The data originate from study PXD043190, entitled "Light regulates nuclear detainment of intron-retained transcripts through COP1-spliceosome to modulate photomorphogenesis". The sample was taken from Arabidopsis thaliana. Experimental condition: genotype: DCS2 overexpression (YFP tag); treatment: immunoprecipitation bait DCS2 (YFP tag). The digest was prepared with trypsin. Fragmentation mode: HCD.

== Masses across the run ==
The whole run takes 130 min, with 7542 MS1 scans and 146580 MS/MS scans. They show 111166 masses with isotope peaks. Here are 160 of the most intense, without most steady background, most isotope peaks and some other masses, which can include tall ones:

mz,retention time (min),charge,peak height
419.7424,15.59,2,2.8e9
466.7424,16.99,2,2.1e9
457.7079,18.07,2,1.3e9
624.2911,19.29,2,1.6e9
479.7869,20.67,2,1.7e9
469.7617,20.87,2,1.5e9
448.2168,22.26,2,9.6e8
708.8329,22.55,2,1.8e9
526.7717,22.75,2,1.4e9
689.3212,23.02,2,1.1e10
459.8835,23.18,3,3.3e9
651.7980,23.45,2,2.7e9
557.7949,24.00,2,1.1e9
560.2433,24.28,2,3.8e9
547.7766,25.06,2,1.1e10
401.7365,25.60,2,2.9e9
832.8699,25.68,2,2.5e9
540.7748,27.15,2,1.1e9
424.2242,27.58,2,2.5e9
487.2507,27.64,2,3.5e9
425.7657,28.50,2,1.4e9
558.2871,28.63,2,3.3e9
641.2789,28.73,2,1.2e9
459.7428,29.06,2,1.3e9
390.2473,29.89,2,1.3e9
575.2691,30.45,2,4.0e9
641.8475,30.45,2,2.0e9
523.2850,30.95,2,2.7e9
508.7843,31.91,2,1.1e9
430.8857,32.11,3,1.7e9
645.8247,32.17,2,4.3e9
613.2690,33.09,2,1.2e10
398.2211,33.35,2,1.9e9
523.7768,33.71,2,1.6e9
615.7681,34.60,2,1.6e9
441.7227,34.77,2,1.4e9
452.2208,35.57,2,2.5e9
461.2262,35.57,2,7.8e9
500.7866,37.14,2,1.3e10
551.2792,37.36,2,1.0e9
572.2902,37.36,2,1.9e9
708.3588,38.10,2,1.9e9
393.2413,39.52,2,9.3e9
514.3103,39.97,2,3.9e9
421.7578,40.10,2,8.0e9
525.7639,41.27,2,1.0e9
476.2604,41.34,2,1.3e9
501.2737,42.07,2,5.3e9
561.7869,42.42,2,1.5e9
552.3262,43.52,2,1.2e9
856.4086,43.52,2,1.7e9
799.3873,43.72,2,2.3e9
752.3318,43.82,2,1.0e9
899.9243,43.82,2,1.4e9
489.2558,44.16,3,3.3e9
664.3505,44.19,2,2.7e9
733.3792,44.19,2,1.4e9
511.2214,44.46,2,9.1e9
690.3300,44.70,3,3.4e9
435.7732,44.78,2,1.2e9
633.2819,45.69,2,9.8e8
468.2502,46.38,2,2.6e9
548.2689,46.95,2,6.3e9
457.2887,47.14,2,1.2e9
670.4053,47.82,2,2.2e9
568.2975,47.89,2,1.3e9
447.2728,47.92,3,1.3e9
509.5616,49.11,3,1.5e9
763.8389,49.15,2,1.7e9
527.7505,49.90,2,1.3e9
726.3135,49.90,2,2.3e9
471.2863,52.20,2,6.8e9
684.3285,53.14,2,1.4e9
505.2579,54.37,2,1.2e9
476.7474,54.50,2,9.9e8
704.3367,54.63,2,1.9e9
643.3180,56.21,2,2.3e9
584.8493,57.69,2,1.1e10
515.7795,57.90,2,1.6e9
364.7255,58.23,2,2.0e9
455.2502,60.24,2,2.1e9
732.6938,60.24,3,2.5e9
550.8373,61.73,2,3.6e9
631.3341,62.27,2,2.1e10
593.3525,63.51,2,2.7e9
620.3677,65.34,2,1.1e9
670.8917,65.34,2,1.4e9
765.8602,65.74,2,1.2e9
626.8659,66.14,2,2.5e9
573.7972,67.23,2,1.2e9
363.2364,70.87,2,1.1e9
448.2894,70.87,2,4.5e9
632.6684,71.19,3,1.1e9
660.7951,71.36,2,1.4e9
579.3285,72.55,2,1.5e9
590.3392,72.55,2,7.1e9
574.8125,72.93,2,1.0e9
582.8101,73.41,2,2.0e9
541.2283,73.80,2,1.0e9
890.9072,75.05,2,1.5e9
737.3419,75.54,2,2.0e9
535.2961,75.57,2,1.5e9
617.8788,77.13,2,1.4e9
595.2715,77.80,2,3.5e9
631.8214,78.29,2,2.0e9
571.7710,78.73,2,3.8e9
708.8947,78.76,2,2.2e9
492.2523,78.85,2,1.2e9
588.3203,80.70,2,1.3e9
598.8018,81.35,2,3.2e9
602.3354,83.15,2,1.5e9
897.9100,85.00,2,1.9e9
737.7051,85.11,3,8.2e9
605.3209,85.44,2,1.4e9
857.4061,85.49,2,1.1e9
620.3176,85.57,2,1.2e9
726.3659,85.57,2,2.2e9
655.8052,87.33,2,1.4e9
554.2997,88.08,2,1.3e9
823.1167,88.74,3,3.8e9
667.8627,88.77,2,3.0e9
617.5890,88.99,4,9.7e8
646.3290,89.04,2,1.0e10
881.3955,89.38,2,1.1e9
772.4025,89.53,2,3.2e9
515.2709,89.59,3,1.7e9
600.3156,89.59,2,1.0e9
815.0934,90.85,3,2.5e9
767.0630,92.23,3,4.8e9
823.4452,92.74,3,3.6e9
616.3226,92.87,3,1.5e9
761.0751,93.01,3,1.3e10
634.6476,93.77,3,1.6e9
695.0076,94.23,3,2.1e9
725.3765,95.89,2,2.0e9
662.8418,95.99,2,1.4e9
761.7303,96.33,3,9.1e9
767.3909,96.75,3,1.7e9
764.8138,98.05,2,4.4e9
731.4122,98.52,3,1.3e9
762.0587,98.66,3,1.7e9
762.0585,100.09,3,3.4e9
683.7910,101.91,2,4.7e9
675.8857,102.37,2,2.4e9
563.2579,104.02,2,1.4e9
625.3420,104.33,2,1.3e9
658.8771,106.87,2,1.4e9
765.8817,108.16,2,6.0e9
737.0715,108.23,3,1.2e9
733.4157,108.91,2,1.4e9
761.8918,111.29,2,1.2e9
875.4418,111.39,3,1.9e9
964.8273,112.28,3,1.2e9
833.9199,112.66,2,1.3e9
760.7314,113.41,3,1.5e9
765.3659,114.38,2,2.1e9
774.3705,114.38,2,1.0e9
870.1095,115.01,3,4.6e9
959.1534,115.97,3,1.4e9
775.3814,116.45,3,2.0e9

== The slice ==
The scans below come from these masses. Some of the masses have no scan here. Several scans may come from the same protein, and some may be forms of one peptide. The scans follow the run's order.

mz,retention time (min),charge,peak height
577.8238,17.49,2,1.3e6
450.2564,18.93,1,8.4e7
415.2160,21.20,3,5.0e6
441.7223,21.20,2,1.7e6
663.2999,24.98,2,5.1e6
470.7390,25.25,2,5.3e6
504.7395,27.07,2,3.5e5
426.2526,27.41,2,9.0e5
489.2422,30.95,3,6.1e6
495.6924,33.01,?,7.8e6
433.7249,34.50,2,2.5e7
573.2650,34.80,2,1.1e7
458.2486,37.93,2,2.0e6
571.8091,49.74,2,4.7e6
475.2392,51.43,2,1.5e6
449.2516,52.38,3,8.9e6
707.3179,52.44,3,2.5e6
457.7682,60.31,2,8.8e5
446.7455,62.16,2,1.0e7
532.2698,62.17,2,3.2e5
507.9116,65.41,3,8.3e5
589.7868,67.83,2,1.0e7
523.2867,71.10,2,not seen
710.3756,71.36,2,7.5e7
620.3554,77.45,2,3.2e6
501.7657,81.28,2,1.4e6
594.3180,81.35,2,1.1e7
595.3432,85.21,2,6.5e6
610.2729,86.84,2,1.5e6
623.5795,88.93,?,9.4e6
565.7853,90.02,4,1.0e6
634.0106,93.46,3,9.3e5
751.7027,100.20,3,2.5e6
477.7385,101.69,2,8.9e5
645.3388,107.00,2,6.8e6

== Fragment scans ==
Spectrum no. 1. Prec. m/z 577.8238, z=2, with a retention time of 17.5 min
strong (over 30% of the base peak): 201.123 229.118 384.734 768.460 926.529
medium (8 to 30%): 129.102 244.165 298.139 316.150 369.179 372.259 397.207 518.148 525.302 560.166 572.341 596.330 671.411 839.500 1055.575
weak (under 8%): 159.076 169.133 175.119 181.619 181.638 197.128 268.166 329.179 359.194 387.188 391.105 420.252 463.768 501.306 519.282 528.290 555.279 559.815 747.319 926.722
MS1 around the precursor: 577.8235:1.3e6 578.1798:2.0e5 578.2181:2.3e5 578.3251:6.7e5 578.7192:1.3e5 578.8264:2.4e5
Assignment: VESAPVAEKPK (high, 99%)
Identified fragments: y2+ at 244.165 | y3+ at 372.259 | y4+ at 501.306 | y5+ at 572.341 | y6+ at 671.411 | y7+ at 768.460 | y7++ at 384.734 | y8+ at 839.500 | y8++ at 420.252 | y9+ at 926.529 | y9++ at 463.768 | y10+ at 1055.575 | y10++ at 528.290 | b2+ at 229.118 | b3+ at 316.150 | b4+ at 387.188 | y1-H2O+ at 129.102 | y10-H2O++ at 519.282 | b3-H2O+ at 298.139 | b4-H2O+ at 369.179 | a2+ at 201.123 | a4+ at 359.194 | int SA at 159.076 | int PV-CO at 169.133 | int PV at 197.128 | int APV at 268.166 | int AEK at 329.179 | int PVAE at 397.207 | int PVAEK at 525.302

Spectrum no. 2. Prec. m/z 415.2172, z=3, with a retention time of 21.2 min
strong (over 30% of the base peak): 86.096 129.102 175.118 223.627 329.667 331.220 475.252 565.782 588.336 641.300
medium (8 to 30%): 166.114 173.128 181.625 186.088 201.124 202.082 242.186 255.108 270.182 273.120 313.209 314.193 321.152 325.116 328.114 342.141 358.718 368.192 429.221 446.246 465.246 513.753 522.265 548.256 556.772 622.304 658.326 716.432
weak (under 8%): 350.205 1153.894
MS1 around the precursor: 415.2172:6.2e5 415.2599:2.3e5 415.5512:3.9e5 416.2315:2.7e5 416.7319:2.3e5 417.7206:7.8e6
Assignment: ISNGTLPDDRR (high, 99%)
Identified fragments: y1+ at 175.118 | y2+ at 331.220 | y2++ at 166.114 | y3+ at 446.246 | y3++ at 223.627 | y5+ at 658.326 | y5++ at 329.667 | y8++ at 465.246 | y9++ at 522.265 | y10++ at 565.782 | b2+ at 201.124 | y2-H2O+ at 313.209 | y2-NH3+ at 314.193 | y3-NH3+ at 429.221 | y5-NH3+ at 641.300 | y5-NH3++ at 321.152 | y9-NH3++ at 513.753 | y10-H2O++ at 556.772 | a2+ at 173.128 | int SN at 202.082 | int NGT-H2O at 255.108 | int NGT at 273.120 | int PDD at 328.114 | immonium L/I at 86.096

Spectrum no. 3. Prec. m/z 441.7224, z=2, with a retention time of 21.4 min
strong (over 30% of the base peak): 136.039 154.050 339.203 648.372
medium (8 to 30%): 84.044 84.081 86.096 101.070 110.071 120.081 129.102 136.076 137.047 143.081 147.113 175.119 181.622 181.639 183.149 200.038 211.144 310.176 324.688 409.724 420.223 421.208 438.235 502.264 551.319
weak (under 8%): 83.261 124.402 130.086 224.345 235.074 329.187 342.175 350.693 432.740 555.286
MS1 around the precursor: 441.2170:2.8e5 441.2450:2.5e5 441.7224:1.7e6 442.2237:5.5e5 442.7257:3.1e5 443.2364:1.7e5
Assignment: SM(ox)PIQYK (high, 99%)
Identified fragments: y1+ at 147.113 | y2+ at 310.176 | y3+ at 438.235 | y4+ at 551.319 | y5+ at 648.372 | y5++ at 324.688 | b2+ at 235.074 | y1-H2O+ at 129.102 | y1-NH3+ at 130.086 | y3-H2O+ at 420.223 | y3-NH3+ at 421.208 | precursor-CH4SO++ at 409.724 | int PIQ at 339.203 | int PIQY at 502.264 | immonium Q-NH3 at 84.044 | immonium K-NH3 at 84.081 | immonium L/I at 86.096 | immonium Q at 101.070 | immonium Y at 136.076

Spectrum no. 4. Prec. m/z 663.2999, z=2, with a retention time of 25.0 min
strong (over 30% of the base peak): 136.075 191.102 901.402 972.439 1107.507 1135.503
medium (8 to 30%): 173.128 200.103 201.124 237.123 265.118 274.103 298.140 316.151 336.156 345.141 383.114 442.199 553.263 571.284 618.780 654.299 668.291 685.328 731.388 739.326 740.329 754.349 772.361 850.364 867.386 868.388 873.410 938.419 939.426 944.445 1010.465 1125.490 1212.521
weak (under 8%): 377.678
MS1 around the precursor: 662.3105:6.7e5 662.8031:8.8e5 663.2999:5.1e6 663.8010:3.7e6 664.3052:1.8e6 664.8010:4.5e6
Assignment: RGEVENSEAYTA (high, 99%)
Identified fragments: y2+ at 191.102 | b5+ at 571.284 | b6+ at 685.328 | b7+ at 772.361 | b8+ at 901.402 | b9+ at 972.439 | b10+ at 1135.503 | b11++ at 618.780 | y3-H2O+ at 336.156 | b7-H2O+ at 754.349 | b7-H2O++ at 377.678 | b8-H2O++ at 442.199 | a8+ at 873.410 | a9+ at 944.445 | a10+ at 1107.507 | precursor-H2O++ at 654.299 | int YT-CO at 237.123 | int YT at 265.118 | immonium Y at 136.075

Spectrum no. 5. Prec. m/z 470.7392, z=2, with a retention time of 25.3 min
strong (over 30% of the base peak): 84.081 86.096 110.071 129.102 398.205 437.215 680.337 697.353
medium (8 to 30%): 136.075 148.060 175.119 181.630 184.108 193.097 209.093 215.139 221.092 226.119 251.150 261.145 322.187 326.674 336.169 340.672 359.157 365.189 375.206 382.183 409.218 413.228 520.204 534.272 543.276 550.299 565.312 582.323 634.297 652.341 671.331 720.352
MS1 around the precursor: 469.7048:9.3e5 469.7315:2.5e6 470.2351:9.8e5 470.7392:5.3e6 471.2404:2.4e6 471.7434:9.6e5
Assignment: DKDLAHIE (high, 99%)
Identified fragments: y1+ at 148.060 | y2+ at 261.145 | y3+ at 398.205 | y5+ at 582.323 | y6+ at 697.353 | y7++ at 413.228 | b3+ at 359.157 | b5+ at 543.276 | b6+ at 680.337 | b6++ at 340.672 | b2-H2O+ at 226.119 | a6+ at 652.341 | int HI at 251.150 | int LAH at 322.187 | int DLAH at 437.215 | immonium K-NH3 at 84.081 | immonium L/I at 86.096 | immonium H at 110.071

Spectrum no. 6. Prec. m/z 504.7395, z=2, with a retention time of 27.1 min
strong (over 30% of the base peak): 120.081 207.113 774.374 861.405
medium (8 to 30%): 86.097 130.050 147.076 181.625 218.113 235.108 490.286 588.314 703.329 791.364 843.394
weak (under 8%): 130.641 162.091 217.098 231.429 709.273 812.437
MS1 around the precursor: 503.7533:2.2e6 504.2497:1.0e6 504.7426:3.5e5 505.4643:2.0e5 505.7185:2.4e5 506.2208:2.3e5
Assignment: FSADRVDAQ (high, 99%)
Identified fragments: y1+ at 147.076 | y2+ at 218.113 | y5+ at 588.314 | y6+ at 703.329 | y7+ at 774.374 | y8+ at 861.405 | b2+ at 235.108 | b7+ at 791.364 | y1-NH3+ at 130.050 | y8-H2O+ at 843.394 | b2-H2O+ at 217.098 | a2+ at 207.113 | immonium F at 120.081

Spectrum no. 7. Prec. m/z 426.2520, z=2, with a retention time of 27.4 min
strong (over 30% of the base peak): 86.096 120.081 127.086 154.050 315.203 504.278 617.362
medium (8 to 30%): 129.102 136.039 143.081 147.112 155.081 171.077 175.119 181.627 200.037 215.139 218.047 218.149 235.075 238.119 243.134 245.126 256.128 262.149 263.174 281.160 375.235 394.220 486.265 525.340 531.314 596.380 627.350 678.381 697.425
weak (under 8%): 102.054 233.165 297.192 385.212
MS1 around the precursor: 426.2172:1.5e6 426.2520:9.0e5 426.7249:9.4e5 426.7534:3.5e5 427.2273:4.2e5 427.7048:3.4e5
Assignment: GPTAPIPAK (high, 99%)
Identified fragments: y1+ at 147.112 | y2+ at 218.149 | y3+ at 315.203 | y5+ at 525.340 | y5++ at 263.174 | y6+ at 596.380 | y7+ at 697.425 | b2+ at 155.081 | b3+ at 256.128 | y1-H2O+ at 129.102 | y3-H2O+ at 297.192 | b3-H2O+ at 238.119 | a2+ at 127.086 | immonium L/I at 86.096

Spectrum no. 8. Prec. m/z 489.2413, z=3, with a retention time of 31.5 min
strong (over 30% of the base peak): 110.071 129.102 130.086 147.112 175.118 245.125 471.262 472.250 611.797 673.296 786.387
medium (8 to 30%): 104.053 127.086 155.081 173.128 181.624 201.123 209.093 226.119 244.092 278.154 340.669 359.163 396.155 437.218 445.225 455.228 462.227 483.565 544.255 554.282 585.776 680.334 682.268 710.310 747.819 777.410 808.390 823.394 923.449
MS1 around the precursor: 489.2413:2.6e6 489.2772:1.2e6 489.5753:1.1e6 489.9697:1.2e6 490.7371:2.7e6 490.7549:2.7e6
Compared with scan 5, this peptide measures about 525.24 Da heavier. Shared peaks include that scan's b6+ and b6++. Shifted by that mass: scan 5's y1+ to 673.296 (y5+ here), y2+ to 786.387 (y6+ here), y3+ to 923.449 (y7+ here).
Assignment: DKDLAHIEEHMK (high, 99%)
Identified fragments: y1+ at 147.112 | y2+ at 278.154 | y4+ at 544.255 | y5+ at 673.296 | y6+ at 786.387 | y7+ at 923.449 | y7++ at 462.227 | y9++ at 554.282 | y10++ at 611.797 | b6+ at 680.334 | b6++ at 340.669 | y1-H2O+ at 129.102 | y1-NH3+ at 130.086 | b2-H2O+ at 226.119 | b10-H2O++ at 585.776 | precursor-NH3+++ at 483.565 | immonium M at 104.053 | immonium H at 110.071

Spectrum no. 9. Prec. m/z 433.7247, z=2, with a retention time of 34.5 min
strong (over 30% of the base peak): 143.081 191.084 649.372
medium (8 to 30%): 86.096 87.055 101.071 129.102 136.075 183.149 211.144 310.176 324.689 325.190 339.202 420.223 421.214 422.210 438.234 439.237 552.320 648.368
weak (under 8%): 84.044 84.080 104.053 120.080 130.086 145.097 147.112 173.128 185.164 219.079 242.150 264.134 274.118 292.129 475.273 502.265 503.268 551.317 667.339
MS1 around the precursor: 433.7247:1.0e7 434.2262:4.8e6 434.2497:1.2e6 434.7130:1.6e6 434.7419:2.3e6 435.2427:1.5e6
Against scan 3, the neutral mass is about 16.00 Da lighter. The peaks in common include that scan's y1+, y2+, y3+, y4+, y5+ and y5++. Shifted by that mass: scan 3's b2+ to 219.079.
Assignment: SMPIQYK (high, 99%)
Identified fragments: y1+ at 147.112 | y2+ at 310.176 | y3+ at 438.234 | y4+ at 551.317 | y5+ at 648.368 | y5++ at 324.689 | b2+ at 219.079 | y1-H2O+ at 129.102 | y1-NH3+ at 130.086 | y3-H2O+ at 420.223 | a2+ at 191.084 | int PIQ at 339.202 | int PIQY at 502.265 | immonium Q-NH3 at 84.044 | immonium K-NH3 at 84.080 | immonium L/I at 86.096 | immonium Q at 101.071 | immonium M at 104.053 | immonium Y at 136.075

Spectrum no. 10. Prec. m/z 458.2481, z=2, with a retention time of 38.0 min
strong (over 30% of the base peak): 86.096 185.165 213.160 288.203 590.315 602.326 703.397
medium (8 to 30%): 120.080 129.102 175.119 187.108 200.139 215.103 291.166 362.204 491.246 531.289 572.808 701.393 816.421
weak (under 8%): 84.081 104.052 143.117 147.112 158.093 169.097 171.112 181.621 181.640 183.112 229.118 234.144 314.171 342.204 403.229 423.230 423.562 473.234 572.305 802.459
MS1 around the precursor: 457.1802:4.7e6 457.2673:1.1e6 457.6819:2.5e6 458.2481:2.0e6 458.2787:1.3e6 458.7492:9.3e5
Assignment: VDVAQDLR (high, 99%)
Identified fragments: y1+ at 175.119 | y2+ at 288.203 | y3+ at 403.229 | y4+ at 531.289 | y5+ at 602.326 | y6+ at 701.393 | y7+ at 816.421 | b2+ at 215.103 | b3+ at 314.171 | y1-NH3+ at 158.093 | a2+ at 187.108 | immonium L/I at 86.096

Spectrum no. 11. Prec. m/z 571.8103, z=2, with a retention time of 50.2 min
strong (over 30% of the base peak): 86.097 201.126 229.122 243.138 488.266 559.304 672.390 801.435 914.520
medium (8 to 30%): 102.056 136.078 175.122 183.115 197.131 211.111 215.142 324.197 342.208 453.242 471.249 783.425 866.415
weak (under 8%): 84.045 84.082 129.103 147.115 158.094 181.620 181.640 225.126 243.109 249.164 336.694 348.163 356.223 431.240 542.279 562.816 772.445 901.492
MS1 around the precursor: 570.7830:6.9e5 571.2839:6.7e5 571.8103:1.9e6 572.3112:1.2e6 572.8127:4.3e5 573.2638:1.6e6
Assignment: EVLELAGNAAR (high, 99%)
Identified fragments: y1+ at 175.122 | y4+ at 431.240 | y5+ at 488.266 | y6+ at 559.304 | y7+ at 672.390 | y8+ at 801.435 | y9+ at 914.520 | b2+ at 229.122 | b3+ at 342.208 | b4+ at 471.249 | y1-NH3+ at 158.094 | y6-NH3+ at 542.279 | y8-H2O+ at 783.425 | b2-H2O+ at 211.111 | b3-H2O+ at 324.197 | b4-H2O+ at 453.242 | a1+ at 102.056 | a2+ at 201.126 | precursor-H2O++ at 562.816 | int LE-CO at 215.142 | int LE-H2O at 225.126 | int LE at 243.138 | int LEL at 356.223 | immonium E-H2O at 84.045 | immonium L/I at 86.097

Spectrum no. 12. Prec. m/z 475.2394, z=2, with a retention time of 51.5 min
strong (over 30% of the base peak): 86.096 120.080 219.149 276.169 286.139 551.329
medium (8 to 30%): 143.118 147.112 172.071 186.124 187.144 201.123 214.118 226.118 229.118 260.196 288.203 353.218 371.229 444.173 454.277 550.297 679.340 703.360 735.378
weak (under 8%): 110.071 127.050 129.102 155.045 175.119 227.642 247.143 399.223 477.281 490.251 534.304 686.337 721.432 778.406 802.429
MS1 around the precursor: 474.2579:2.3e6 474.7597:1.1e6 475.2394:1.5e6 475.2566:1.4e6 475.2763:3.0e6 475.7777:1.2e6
Assignment: GNVEFDLR (high, 98%)
Identified fragments: y1+ at 175.119 | y2+ at 288.203 | y4+ at 550.297 | y5+ at 679.340 | y6+ at 778.406 | b2+ at 172.071 | b2-NH3+ at 155.045 | immonium L/I at 86.096 | immonium F at 120.080

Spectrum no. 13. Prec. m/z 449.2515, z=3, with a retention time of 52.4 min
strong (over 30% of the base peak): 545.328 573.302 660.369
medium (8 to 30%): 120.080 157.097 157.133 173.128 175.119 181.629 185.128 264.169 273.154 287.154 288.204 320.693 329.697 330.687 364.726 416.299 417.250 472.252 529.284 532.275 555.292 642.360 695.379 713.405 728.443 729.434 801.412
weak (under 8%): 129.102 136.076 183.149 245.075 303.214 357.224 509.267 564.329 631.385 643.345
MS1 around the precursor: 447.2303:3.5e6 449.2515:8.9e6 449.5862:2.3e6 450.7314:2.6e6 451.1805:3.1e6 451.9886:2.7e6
Assignment: SLRDTIDELRK (high, 99%)
Identified fragments: y2+ at 303.214 | y3+ at 416.299 | y5+ at 660.369 | y5++ at 330.687 | b3+ at 357.224 | b4+ at 472.252 | b5+ at 573.302 | b5++ at 287.154 | b7+ at 801.412 | y1-H2O+ at 129.102 | y4-H2O++ at 264.169 | y5-H2O+ at 642.360 | y5-NH3+ at 643.345 | b5-H2O+ at 555.292 | a2+ at 173.128 | int DE at 245.075

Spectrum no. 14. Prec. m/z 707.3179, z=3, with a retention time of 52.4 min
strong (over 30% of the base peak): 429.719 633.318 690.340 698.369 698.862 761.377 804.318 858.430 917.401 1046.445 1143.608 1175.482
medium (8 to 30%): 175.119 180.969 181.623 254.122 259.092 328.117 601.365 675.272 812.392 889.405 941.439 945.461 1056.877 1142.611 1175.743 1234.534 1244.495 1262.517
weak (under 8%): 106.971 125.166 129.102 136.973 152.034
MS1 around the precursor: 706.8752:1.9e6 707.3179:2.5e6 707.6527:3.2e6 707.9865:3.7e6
Assignment: (ac)-MDRTEEIEESPAGPSSGSAK (fairly high, 90%)
Identified fragments: y7+ at 633.318 | y8+ at 690.340 | y9+ at 761.377 | y10+ at 858.430 | y10++ at 429.719 | y11+ at 945.461 | b5+ at 675.272 | b6+ at 804.318 | b7+ at 917.401 | b8+ at 1046.445 | b9+ at 1175.482 | b10+ at 1262.517 | y1-H2O+ at 129.102 | a7+ at 889.405 | int EE at 259.092

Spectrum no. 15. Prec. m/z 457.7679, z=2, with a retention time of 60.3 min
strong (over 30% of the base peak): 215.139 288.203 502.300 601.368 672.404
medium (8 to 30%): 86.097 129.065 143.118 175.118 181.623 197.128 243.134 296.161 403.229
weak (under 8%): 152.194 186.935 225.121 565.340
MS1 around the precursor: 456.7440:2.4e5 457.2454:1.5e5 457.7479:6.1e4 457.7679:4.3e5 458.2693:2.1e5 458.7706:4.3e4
Assignment: EIAVVDLR (high, 99%)
Identified fragments: y1+ at 175.118 | y2+ at 288.203 | y3+ at 403.229 | y4+ at 502.300 | y5+ at 601.368 | y6+ at 672.404 | b2+ at 243.134 | b2-H2O+ at 225.121 | b3-H2O+ at 296.161 | a2+ at 215.139 | immonium L/I at 86.097

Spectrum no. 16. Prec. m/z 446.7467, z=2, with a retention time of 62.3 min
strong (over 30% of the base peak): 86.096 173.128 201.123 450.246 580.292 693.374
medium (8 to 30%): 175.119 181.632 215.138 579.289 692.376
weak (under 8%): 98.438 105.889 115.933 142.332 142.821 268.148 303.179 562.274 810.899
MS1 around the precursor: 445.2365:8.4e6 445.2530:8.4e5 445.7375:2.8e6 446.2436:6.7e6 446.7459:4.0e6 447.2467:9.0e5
Assignment: SLLEFGAR (high, 98%)
Identified fragments: y1+ at 175.119 | y3+ at 303.179 | y4+ at 450.246 | y5+ at 579.289 | y6+ at 692.376 | b2+ at 201.123 | a2+ at 173.128 | immonium L/I at 86.096

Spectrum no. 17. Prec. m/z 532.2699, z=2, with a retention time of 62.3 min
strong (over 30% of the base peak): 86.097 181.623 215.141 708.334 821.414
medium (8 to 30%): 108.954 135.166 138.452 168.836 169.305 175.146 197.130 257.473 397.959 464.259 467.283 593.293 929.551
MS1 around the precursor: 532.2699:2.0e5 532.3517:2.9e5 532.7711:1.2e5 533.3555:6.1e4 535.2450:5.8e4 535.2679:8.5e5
Assignment: ELLDEMSVK (fairly high, 90%)
Identified fragments: y4+ at 464.259 | y5+ at 593.293 | y6+ at 708.334 | y7+ at 821.414 | a2+ at 215.141 | immonium L/I at 86.097

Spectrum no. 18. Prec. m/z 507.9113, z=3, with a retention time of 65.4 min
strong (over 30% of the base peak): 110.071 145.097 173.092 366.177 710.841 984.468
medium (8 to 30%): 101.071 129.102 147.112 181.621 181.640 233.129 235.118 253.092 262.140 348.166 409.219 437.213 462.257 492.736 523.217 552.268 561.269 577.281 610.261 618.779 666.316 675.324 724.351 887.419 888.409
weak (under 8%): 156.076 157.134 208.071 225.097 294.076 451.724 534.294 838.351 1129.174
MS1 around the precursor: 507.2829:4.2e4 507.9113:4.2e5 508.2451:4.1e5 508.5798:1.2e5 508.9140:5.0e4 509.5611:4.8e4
Assignment: TALDHPYFDSLDK (high, 99%)
Identified fragments: y1+ at 147.112 | y2+ at 262.140 | y4+ at 462.257 | y5+ at 577.281 | y6+ at 724.351 | y7+ at 887.419 | y8+ at 984.468 | y8++ at 492.736 | y9++ at 561.269 | y10++ at 618.779 | y11++ at 675.324 | y12++ at 710.841 | b2+ at 173.092 | y1-H2O+ at 129.102 | y9-H2O++ at 552.268 | y10-NH3++ at 610.261 | y11-H2O++ at 666.316 | a2+ at 145.097 | int DH-CO at 225.097 | int HP at 235.118 | int DH at 253.092 | int LDH at 366.177 | int ALDH at 437.213 | int PYFD at 523.217 | immonium H at 110.071

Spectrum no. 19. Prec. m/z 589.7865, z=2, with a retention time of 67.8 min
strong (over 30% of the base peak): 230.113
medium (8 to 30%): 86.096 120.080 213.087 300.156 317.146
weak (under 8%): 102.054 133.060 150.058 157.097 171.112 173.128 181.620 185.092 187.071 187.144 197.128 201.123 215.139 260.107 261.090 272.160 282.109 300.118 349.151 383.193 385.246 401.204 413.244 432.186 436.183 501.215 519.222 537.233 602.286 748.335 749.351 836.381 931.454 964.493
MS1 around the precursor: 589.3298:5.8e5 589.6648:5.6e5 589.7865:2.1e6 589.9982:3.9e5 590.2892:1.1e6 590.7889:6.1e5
Assignment: IGEITSGGFSPN (high, 99%)
Identified fragments: y1+ at 133.060 | y2+ at 230.113 | y3+ at 317.146 | b2+ at 171.112 | b3+ at 300.156 | b4+ at 413.244 | y2-NH3+ at 213.087 | y3-NH3+ at 300.118 | y8-H2O+ at 748.335 | b10-H2O+ at 931.454 | a3+ at 272.160 | a4+ at 385.246 | int SP-CO at 157.097 | int SP at 185.092 | int GE at 187.071 | int IT-CO at 187.144 | int IT-H2O at 197.128 | int IT at 215.139 | int SGGF at 349.151 | int GEIT at 401.204 | immonium L/I at 86.096 | immonium E at 102.054 | immonium F at 120.080

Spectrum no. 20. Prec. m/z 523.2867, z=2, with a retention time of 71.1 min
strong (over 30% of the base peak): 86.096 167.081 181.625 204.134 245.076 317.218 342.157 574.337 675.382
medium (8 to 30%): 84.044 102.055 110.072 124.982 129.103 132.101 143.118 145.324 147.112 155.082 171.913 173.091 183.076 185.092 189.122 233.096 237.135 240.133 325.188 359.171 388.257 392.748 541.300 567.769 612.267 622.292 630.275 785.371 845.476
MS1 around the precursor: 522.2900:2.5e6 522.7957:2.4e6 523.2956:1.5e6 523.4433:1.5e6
Assignment: EAGLTWAIGK (high, 99%)
Identified fragments: y1+ at 147.112 | y2+ at 204.134 | y3+ at 317.218 | y4+ at 388.257 | y5+ at 574.337 | y6+ at 675.382 | y8+ at 845.476 | y1-H2O+ at 129.103 | b2-H2O+ at 183.076 | a1+ at 102.055 | a2+ at 173.091 | int TWA at 359.171 | immonium E-H2O at 84.044 | immonium L/I at 86.096

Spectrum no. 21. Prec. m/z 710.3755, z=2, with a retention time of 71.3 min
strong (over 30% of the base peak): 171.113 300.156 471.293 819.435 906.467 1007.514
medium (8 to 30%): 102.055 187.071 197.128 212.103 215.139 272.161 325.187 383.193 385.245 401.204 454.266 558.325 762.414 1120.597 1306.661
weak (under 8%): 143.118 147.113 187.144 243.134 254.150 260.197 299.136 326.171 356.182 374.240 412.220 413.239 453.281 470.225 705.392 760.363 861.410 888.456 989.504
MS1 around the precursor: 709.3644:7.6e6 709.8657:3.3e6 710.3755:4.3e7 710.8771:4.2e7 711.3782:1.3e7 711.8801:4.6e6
Relative to scan 19, this peptide measures about 241.18 Da heavier. The peaks in common include that scan's b2+, b3+ and b4+. Moved by the same mass: that scan's y1+ to 374.240 (y3+ here), y2+ to 471.293 (y4+ here), y3+ to 558.325 (y5+ here).
Assignment: IGEITSGGFSPNLK (high, 99%)
Identified fragments: y1+ at 147.113 | y2+ at 260.197 | y3+ at 374.240 | y4+ at 471.293 | y5+ at 558.325 | y6+ at 705.392 | y7+ at 762.414 | y8+ at 819.435 | y9+ at 906.467 | y10+ at 1007.514 | y11+ at 1120.597 | y13+ at 1306.661 | b2+ at 171.113 | b3+ at 300.156 | b4+ at 413.239 | y4-H2O+ at 453.281 | y4-NH3+ at 454.266 | y9-H2O+ at 888.456 | y10-H2O+ at 989.504 | a2+ at 143.118 | a3+ at 272.161 | a4+ at 385.245 | int GE at 187.071 | int IT-CO at 187.144 | int IT-H2O at 197.128 | int PN at 212.103 | int IT at 215.139 | int EI at 243.134 | int SPN at 299.136 | int PNL at 325.187 | int GEIT at 401.204 | int SPNL at 412.220 | immonium E at 102.055

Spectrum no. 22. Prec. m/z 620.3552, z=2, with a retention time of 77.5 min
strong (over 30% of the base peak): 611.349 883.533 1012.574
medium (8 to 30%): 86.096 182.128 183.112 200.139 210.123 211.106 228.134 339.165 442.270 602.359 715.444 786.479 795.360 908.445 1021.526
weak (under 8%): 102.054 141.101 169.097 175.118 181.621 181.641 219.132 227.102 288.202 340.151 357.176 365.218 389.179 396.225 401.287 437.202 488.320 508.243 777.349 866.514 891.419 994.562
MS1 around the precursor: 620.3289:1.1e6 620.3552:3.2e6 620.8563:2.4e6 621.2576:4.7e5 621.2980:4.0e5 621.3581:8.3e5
Assignment: QVEPALNSILR (high, 99%)
Identified fragments: y1+ at 175.118 | y2+ at 288.202 | y3+ at 401.287 | y4+ at 488.320 | y5+ at 602.359 | y6+ at 715.444 | y7+ at 786.479 | y8+ at 883.533 | y8++ at 442.270 | y9+ at 1012.574 | b2+ at 228.134 | b3+ at 357.176 | y8-NH3+ at 866.514 | y9-H2O+ at 994.562 | b2-H2O+ at 210.123 | b2-NH3+ at 211.106 | b3-H2O+ at 339.165 | b3-NH3+ at 340.151 | b4-NH3+ at 437.202 | b5-NH3+ at 508.243 | a2+ at 200.139 | precursor-H2O++ at 611.349 | int PA-CO at 141.101 | int PA at 169.097 | int EP at 227.102 | int PALN at 396.225 | immonium L/I at 86.096 | immonium E at 102.054

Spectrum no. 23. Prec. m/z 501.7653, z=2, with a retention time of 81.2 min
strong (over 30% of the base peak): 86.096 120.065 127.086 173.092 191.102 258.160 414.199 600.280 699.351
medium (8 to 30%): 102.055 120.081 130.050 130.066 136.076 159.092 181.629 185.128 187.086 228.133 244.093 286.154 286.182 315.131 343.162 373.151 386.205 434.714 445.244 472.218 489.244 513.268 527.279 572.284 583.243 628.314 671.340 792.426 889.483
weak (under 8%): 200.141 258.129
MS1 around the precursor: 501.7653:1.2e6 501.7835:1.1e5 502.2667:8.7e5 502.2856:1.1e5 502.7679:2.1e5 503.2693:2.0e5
Assignment: VWADQVLAT (high, 99%)
Identified fragments: y1+ at 120.065 | y2+ at 191.102 | b2+ at 286.154 | b4+ at 472.218 | b5+ at 600.280 | b6+ at 699.351 | y1-H2O+ at 102.055 | y2-H2O+ at 173.092 | a2+ at 258.160 | a5+ at 572.284 | int LA at 185.128 | int QV-CO at 200.141 | int QV at 228.133 | int DQ at 244.093 | int ADQ at 315.131 | int DQV at 343.162 | int WAD at 373.151 | int ADQV at 414.199 | immonium L/I at 86.096 | immonium W at 159.092

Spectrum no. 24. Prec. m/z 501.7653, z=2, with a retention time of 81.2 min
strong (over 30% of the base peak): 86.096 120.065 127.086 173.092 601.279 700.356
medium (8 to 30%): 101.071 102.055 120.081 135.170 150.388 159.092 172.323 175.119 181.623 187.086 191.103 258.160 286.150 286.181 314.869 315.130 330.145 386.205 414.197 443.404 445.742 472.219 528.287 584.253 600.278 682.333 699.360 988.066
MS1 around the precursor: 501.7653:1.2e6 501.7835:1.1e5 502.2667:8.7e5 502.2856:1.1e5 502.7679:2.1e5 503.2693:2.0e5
Same precursor as scan 23 and at about the same time. Shared peaks include scan 23's b2+, b4+, b5+, y1+ and y2+.
Assignment: VWADQVLAT (high, 99%)
Identified fragments: y1+ at 120.065 | y2+ at 191.103 | b2+ at 286.150 | b4+ at 472.219 | b5+ at 600.278 | y1-H2O+ at 102.055 | y2-H2O+ at 173.092 | y3-H2O+ at 286.181 | y7-NH3+ at 700.356 | a2+ at 258.160 | int ADQ at 315.130 | int ADQV at 414.197 | immonium L/I at 86.096 | immonium Q at 101.071 | immonium W at 159.092

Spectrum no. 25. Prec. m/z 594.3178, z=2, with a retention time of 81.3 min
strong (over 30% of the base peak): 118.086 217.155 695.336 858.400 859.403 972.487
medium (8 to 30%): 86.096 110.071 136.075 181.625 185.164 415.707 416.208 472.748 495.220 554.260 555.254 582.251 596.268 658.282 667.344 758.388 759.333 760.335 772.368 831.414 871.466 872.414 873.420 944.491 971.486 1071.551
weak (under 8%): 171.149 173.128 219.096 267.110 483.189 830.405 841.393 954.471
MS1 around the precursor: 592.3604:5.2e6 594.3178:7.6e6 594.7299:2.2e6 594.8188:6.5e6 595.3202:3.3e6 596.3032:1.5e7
Assignment: VTDEHIYLVV (high, 99%)
Identified fragments: y1+ at 118.086 | y2+ at 217.155 | b5+ at 582.251 | b6+ at 695.336 | b7+ at 858.400 | b8+ at 971.486 | a2+ at 173.128 | a5+ at 554.260 | a6+ at 667.344 | a7+ at 830.405 | int DEHI at 495.220 | immonium L/I at 86.096 | immonium H at 110.071 | immonium Y at 136.075

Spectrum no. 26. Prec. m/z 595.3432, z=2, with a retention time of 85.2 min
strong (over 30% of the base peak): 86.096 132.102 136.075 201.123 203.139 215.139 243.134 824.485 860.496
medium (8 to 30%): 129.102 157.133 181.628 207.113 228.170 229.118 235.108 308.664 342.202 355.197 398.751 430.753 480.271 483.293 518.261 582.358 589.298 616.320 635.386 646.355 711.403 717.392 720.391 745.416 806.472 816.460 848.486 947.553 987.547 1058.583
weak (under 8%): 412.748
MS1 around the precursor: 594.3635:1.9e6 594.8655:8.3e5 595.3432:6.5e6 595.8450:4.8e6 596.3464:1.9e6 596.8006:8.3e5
Assignment: LEVKPGSLYAL (high, 99%)
Identified fragments: y1+ at 132.102 | y2+ at 203.139 | y7+ at 720.391 | y8+ at 848.486 | y9+ at 947.553 | b2+ at 243.134 | b3+ at 342.202 | b7+ at 711.403 | b8+ at 824.485 | b8++ at 412.748 | b9+ at 987.547 | b10+ at 1058.583 | b8-H2O+ at 806.472 | a2+ at 215.139 | int SL at 201.123 | int YA-CO at 207.113 | int VK at 228.170 | int EV at 229.118 | int YA at 235.108 | int PGSL at 355.197 | int PGSLY at 518.261 | int PGSLYA at 589.298 | immonium L/I at 86.096 | immonium Y at 136.075

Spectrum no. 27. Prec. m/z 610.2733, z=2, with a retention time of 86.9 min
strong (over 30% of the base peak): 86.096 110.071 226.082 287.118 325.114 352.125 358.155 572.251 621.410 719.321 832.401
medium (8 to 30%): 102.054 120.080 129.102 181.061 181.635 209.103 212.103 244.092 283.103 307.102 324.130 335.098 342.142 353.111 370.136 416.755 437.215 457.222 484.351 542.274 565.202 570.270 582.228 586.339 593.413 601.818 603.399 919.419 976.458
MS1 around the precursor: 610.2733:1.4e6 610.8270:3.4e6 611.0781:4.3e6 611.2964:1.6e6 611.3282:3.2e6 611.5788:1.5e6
Assignment: ENGSLFDVAHM (high, 99%)
Identified fragments: y2+ at 287.118 | y3+ at 358.155 | y4+ at 457.222 | y5+ at 572.251 | y6+ at 719.321 | y7+ at 832.401 | y9+ at 976.458 | b2+ at 244.092 | b2-H2O+ at 226.082 | b3-H2O+ at 283.103 | b4-H2O+ at 370.136 | a1+ at 102.054 | int AH at 209.103 | immonium L/I at 86.096 | immonium H at 110.071 | immonium F at 120.080

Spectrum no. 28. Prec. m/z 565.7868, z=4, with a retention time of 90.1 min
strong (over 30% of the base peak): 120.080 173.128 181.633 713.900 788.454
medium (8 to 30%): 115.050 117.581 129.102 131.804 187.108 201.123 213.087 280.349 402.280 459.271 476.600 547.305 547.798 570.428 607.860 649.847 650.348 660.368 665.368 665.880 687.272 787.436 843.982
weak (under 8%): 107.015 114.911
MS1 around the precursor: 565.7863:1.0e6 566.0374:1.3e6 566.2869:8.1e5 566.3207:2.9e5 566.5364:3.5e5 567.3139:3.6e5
Assignment: GGESPMQFPDIEAIKEEVRK (fairly high, 90%)
Identified fragments: y3+ at 402.280 | y5+ at 660.368 | y6+ at 788.454 | y10++ at 607.860 | y11++ at 665.368 | y12++ at 713.900 | y13++ at 787.436 | b2+ at 115.050 | b7+ at 687.272 | y1-H2O+ at 129.102 | int PD at 213.087 | immonium F at 120.080

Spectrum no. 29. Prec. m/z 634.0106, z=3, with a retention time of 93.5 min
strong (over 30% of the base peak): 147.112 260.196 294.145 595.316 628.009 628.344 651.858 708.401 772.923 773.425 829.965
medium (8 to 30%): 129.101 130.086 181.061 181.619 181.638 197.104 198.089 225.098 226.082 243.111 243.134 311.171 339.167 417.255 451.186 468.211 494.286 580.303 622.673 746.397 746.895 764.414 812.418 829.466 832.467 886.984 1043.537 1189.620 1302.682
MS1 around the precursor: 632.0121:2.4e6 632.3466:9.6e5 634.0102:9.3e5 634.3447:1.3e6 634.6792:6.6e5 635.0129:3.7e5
Assignment: QNIELISDRPLETMLK (high, 99%)
Identified fragments: y1+ at 147.112 | y2+ at 260.196 | y5++ at 311.171 | y8++ at 494.286 | y10+ at 1189.620 | y10++ at 595.316 | y11++ at 651.858 | y12++ at 708.401 | y13++ at 772.923 | y14++ at 829.466 | b2+ at 243.111 | y1-H2O+ at 129.101 | y1-NH3+ at 130.086 | y13-NH3++ at 764.414 | b2-H2O+ at 225.098 | b2-NH3+ at 226.082 | b3-NH3+ at 339.167 | b4-NH3+ at 468.211 | b5-H2O+ at 580.303 | b13-H2O++ at 746.397 | b13-NH3++ at 746.895 | b14-NH3++ at 812.418 | precursor-H2O+++ at 628.009 | precursor-NH3+++ at 628.344 | int IE at 243.134 | y13++ M+1 at 773.425

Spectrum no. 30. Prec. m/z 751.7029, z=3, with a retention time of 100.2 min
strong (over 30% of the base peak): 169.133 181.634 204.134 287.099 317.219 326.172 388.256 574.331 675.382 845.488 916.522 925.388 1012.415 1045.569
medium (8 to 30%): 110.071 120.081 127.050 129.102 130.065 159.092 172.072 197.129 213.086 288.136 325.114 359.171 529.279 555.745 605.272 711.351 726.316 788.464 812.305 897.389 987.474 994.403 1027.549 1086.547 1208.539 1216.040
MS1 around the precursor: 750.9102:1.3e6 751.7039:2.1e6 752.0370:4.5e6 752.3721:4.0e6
Against scan 20, the neutral mass is about 1207.53 Da heavier. The peaks in common include that scan's y2+, y3+, y4+, y5+, y6+ and y8+.
Assignment: GNDMEQHISPVEAGLTWAIGK (high, 99%)
Identified fragments: y2+ at 204.134 | y3+ at 317.219 | y4+ at 388.256 | y5+ at 574.331 | y6+ at 675.382 | y7+ at 788.464 | y8+ at 845.488 | y9+ at 916.522 | y10+ at 1045.569 | b2+ at 172.072 | b3+ at 287.099 | b7+ at 812.305 | b8+ at 925.388 | b9+ at 1012.415 | b11+ at 1208.539 | y1-H2O+ at 129.102 | y10-H2O+ at 1027.549 | b9-H2O+ at 994.403 | a8+ at 897.389 | int PV-CO at 169.133 | int PV at 197.129 | int TW at 288.136 | int PVE at 326.172 | int TWA at 359.171 | immonium H at 110.071 | immonium W at 159.092

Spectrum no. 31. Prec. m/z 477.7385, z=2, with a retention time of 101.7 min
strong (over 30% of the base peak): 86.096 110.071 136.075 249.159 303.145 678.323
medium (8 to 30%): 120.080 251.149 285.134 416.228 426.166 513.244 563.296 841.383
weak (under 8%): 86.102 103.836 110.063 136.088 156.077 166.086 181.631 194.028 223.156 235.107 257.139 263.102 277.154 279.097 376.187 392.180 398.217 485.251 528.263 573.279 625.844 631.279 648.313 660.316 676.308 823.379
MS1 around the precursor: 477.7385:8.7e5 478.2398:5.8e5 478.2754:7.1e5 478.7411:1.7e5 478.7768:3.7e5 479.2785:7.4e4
Assignment: LYDFIHF (high, 99%)
Identified fragments: y1+ at 166.086 | y2+ at 303.145 | y3+ at 416.228 | y4+ at 563.296 | y5+ at 678.323 | y6+ at 841.383 | b2+ at 277.154 | b3+ at 392.180 | y2-H2O+ at 285.134 | y3-H2O+ at 398.217 | y5-H2O+ at 660.316 | y6-H2O+ at 823.379 | a2+ at 249.159 | int IH-CO at 223.156 | int DF-CO at 235.107 | int IH at 251.149 | int DF at 263.102 | int YD at 279.097 | int DFI at 376.187 | int YDF at 426.166 | int DFIH at 513.244 | immonium L/I at 86.096 | immonium H at 110.071 | immonium F at 120.080 | immonium Y at 136.075

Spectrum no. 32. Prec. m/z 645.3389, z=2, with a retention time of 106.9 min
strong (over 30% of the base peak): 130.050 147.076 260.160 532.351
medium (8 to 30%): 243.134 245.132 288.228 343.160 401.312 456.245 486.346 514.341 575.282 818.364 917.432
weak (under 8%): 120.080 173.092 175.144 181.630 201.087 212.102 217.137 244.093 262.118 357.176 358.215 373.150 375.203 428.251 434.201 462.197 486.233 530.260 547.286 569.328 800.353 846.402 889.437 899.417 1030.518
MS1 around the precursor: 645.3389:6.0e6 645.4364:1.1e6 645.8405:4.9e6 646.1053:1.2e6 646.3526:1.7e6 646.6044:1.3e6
Assignment: AEGGFLGADVILQ (high, 99%)
Identified fragments: y1+ at 147.076 | y2+ at 260.160 | b2+ at 201.087 | b5+ at 462.197 | b6+ at 575.282 | b9+ at 818.364 | b10+ at 917.432 | b11+ at 1030.518 | y1-NH3+ at 130.050 | y2-NH3+ at 243.134 | y5-H2O+ at 569.328 | b9-H2O+ at 800.353 | b10-H2O+ at 899.417 | a2+ at 173.092 | a5+ at 434.201 | a6+ at 547.286 | a10+ at 889.437 | int EGG at 244.093 | int GGF at 262.118 | int GADV at 343.160 | int LGAD at 357.176 | int GGFL at 375.203 | immonium F at 120.080

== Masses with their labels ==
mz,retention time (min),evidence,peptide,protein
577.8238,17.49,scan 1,VESAPVAEKPK,At4g26910
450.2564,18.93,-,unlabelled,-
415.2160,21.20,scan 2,ISNGTLPDDRR,GC6
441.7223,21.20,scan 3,SM(ox)PIQYK,GDCST
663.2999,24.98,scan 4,RGEVENSEAYTA,SPP2
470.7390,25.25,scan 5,DKDLAHIE,GDCST
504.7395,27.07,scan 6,FSADRVDAQ,PVA12
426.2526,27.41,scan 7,GPTAPIPAK,PSB27-1
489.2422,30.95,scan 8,DKDLAHIEEHMK,GDCST
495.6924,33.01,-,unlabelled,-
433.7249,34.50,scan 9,SMPIQYK,GDCST
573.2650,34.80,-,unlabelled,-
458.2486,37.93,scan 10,VDVAQDLR,COG7
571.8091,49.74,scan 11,EVLELAGNAAR,At5g27670 (or a close relative)
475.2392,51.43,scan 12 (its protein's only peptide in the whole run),GNVEFDLR,At2g27260/F12K2.16 (Q9XIN3) (rests on one peptide)
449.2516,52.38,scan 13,SLRDTIDELRK,SPP2
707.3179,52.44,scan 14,(ac)-MDRTEEIEESPAGPSSGSAK,At4g33625 (Q8GXK1)
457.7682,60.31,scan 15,EIAVVDLR,COG7
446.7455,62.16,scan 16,SLLEFGAR,NAPRT2
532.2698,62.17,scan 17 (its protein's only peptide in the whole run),ELLDEMSVK,At5g61990 (rests on one peptide)
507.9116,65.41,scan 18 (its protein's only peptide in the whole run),TALDHPYFDSLDK,CDKB1-1 (rests on one peptide)
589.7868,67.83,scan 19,IGEITSGGFSPN,GDCST
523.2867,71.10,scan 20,EAGLTWAIGK,GDCST
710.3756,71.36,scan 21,IGEITSGGFSPNLK,GDCST
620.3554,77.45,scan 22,QVEPALNSILR,GC6
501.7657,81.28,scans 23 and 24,VWADQVLAT,SPP2
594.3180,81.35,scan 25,VTDEHIYLVV,GDCST
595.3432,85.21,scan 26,LEVKPGSLYAL,ATHA2-1
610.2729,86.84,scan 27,ENGSLFDVAHM,GDCST
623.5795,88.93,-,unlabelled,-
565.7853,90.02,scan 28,GGESPMQFPDIEAIKEEVRK,GC6
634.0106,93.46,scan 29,QNIELISDRPLETMLK,PYD1
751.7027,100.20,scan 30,GNDMEQHISPVEAGLTWAIGK,GDCST
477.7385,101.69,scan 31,LYDFIHF,NAPRT2 (or a close relative)
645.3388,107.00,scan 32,AEGGFLGADVILQ,GDCST

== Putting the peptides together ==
- Scans 2, 22 and 28: 3 peptides of Golgin candidate 6 (GC6, B0F9L4). These scans cover residues 34-44, 369-379 and 837-856 of its 914 residues.
- Scans 3, 5, 8, 9, 19, 20, 21, 25, 27, 30 and 32: 10 peptides of Aminomethyltransferase, mitochondrial (GDCST, O65396). These scans cover residues 59-65, 77-87, 138-147, 153-164, 279-299, 303-315 and 349-362 of its 408 residues.
- Scans 4, 13, 23 and 24: 3 peptides of Probable sucrose-phosphatase 2 (SPP2, Q9SJ66). These scans cover residues 299-310, 331-341 and 353-361 of its 422 residues.
- Scans 10 and 15: 2 peptides of Conserved oligomeric Golgi complex subunit 7 (COG7, Q9FGN0). These scans cover residues 200-207 and 420-427 of its 836 residues.
- Scans 16 and 31: 2 peptides of Nicotinate phosphoribosyltransferase 2 (NAPRT2, Q84WV8). These scans cover residues 173-180 and 539-545 of its 557 residues. 1 of the peptides could also come from a close relative.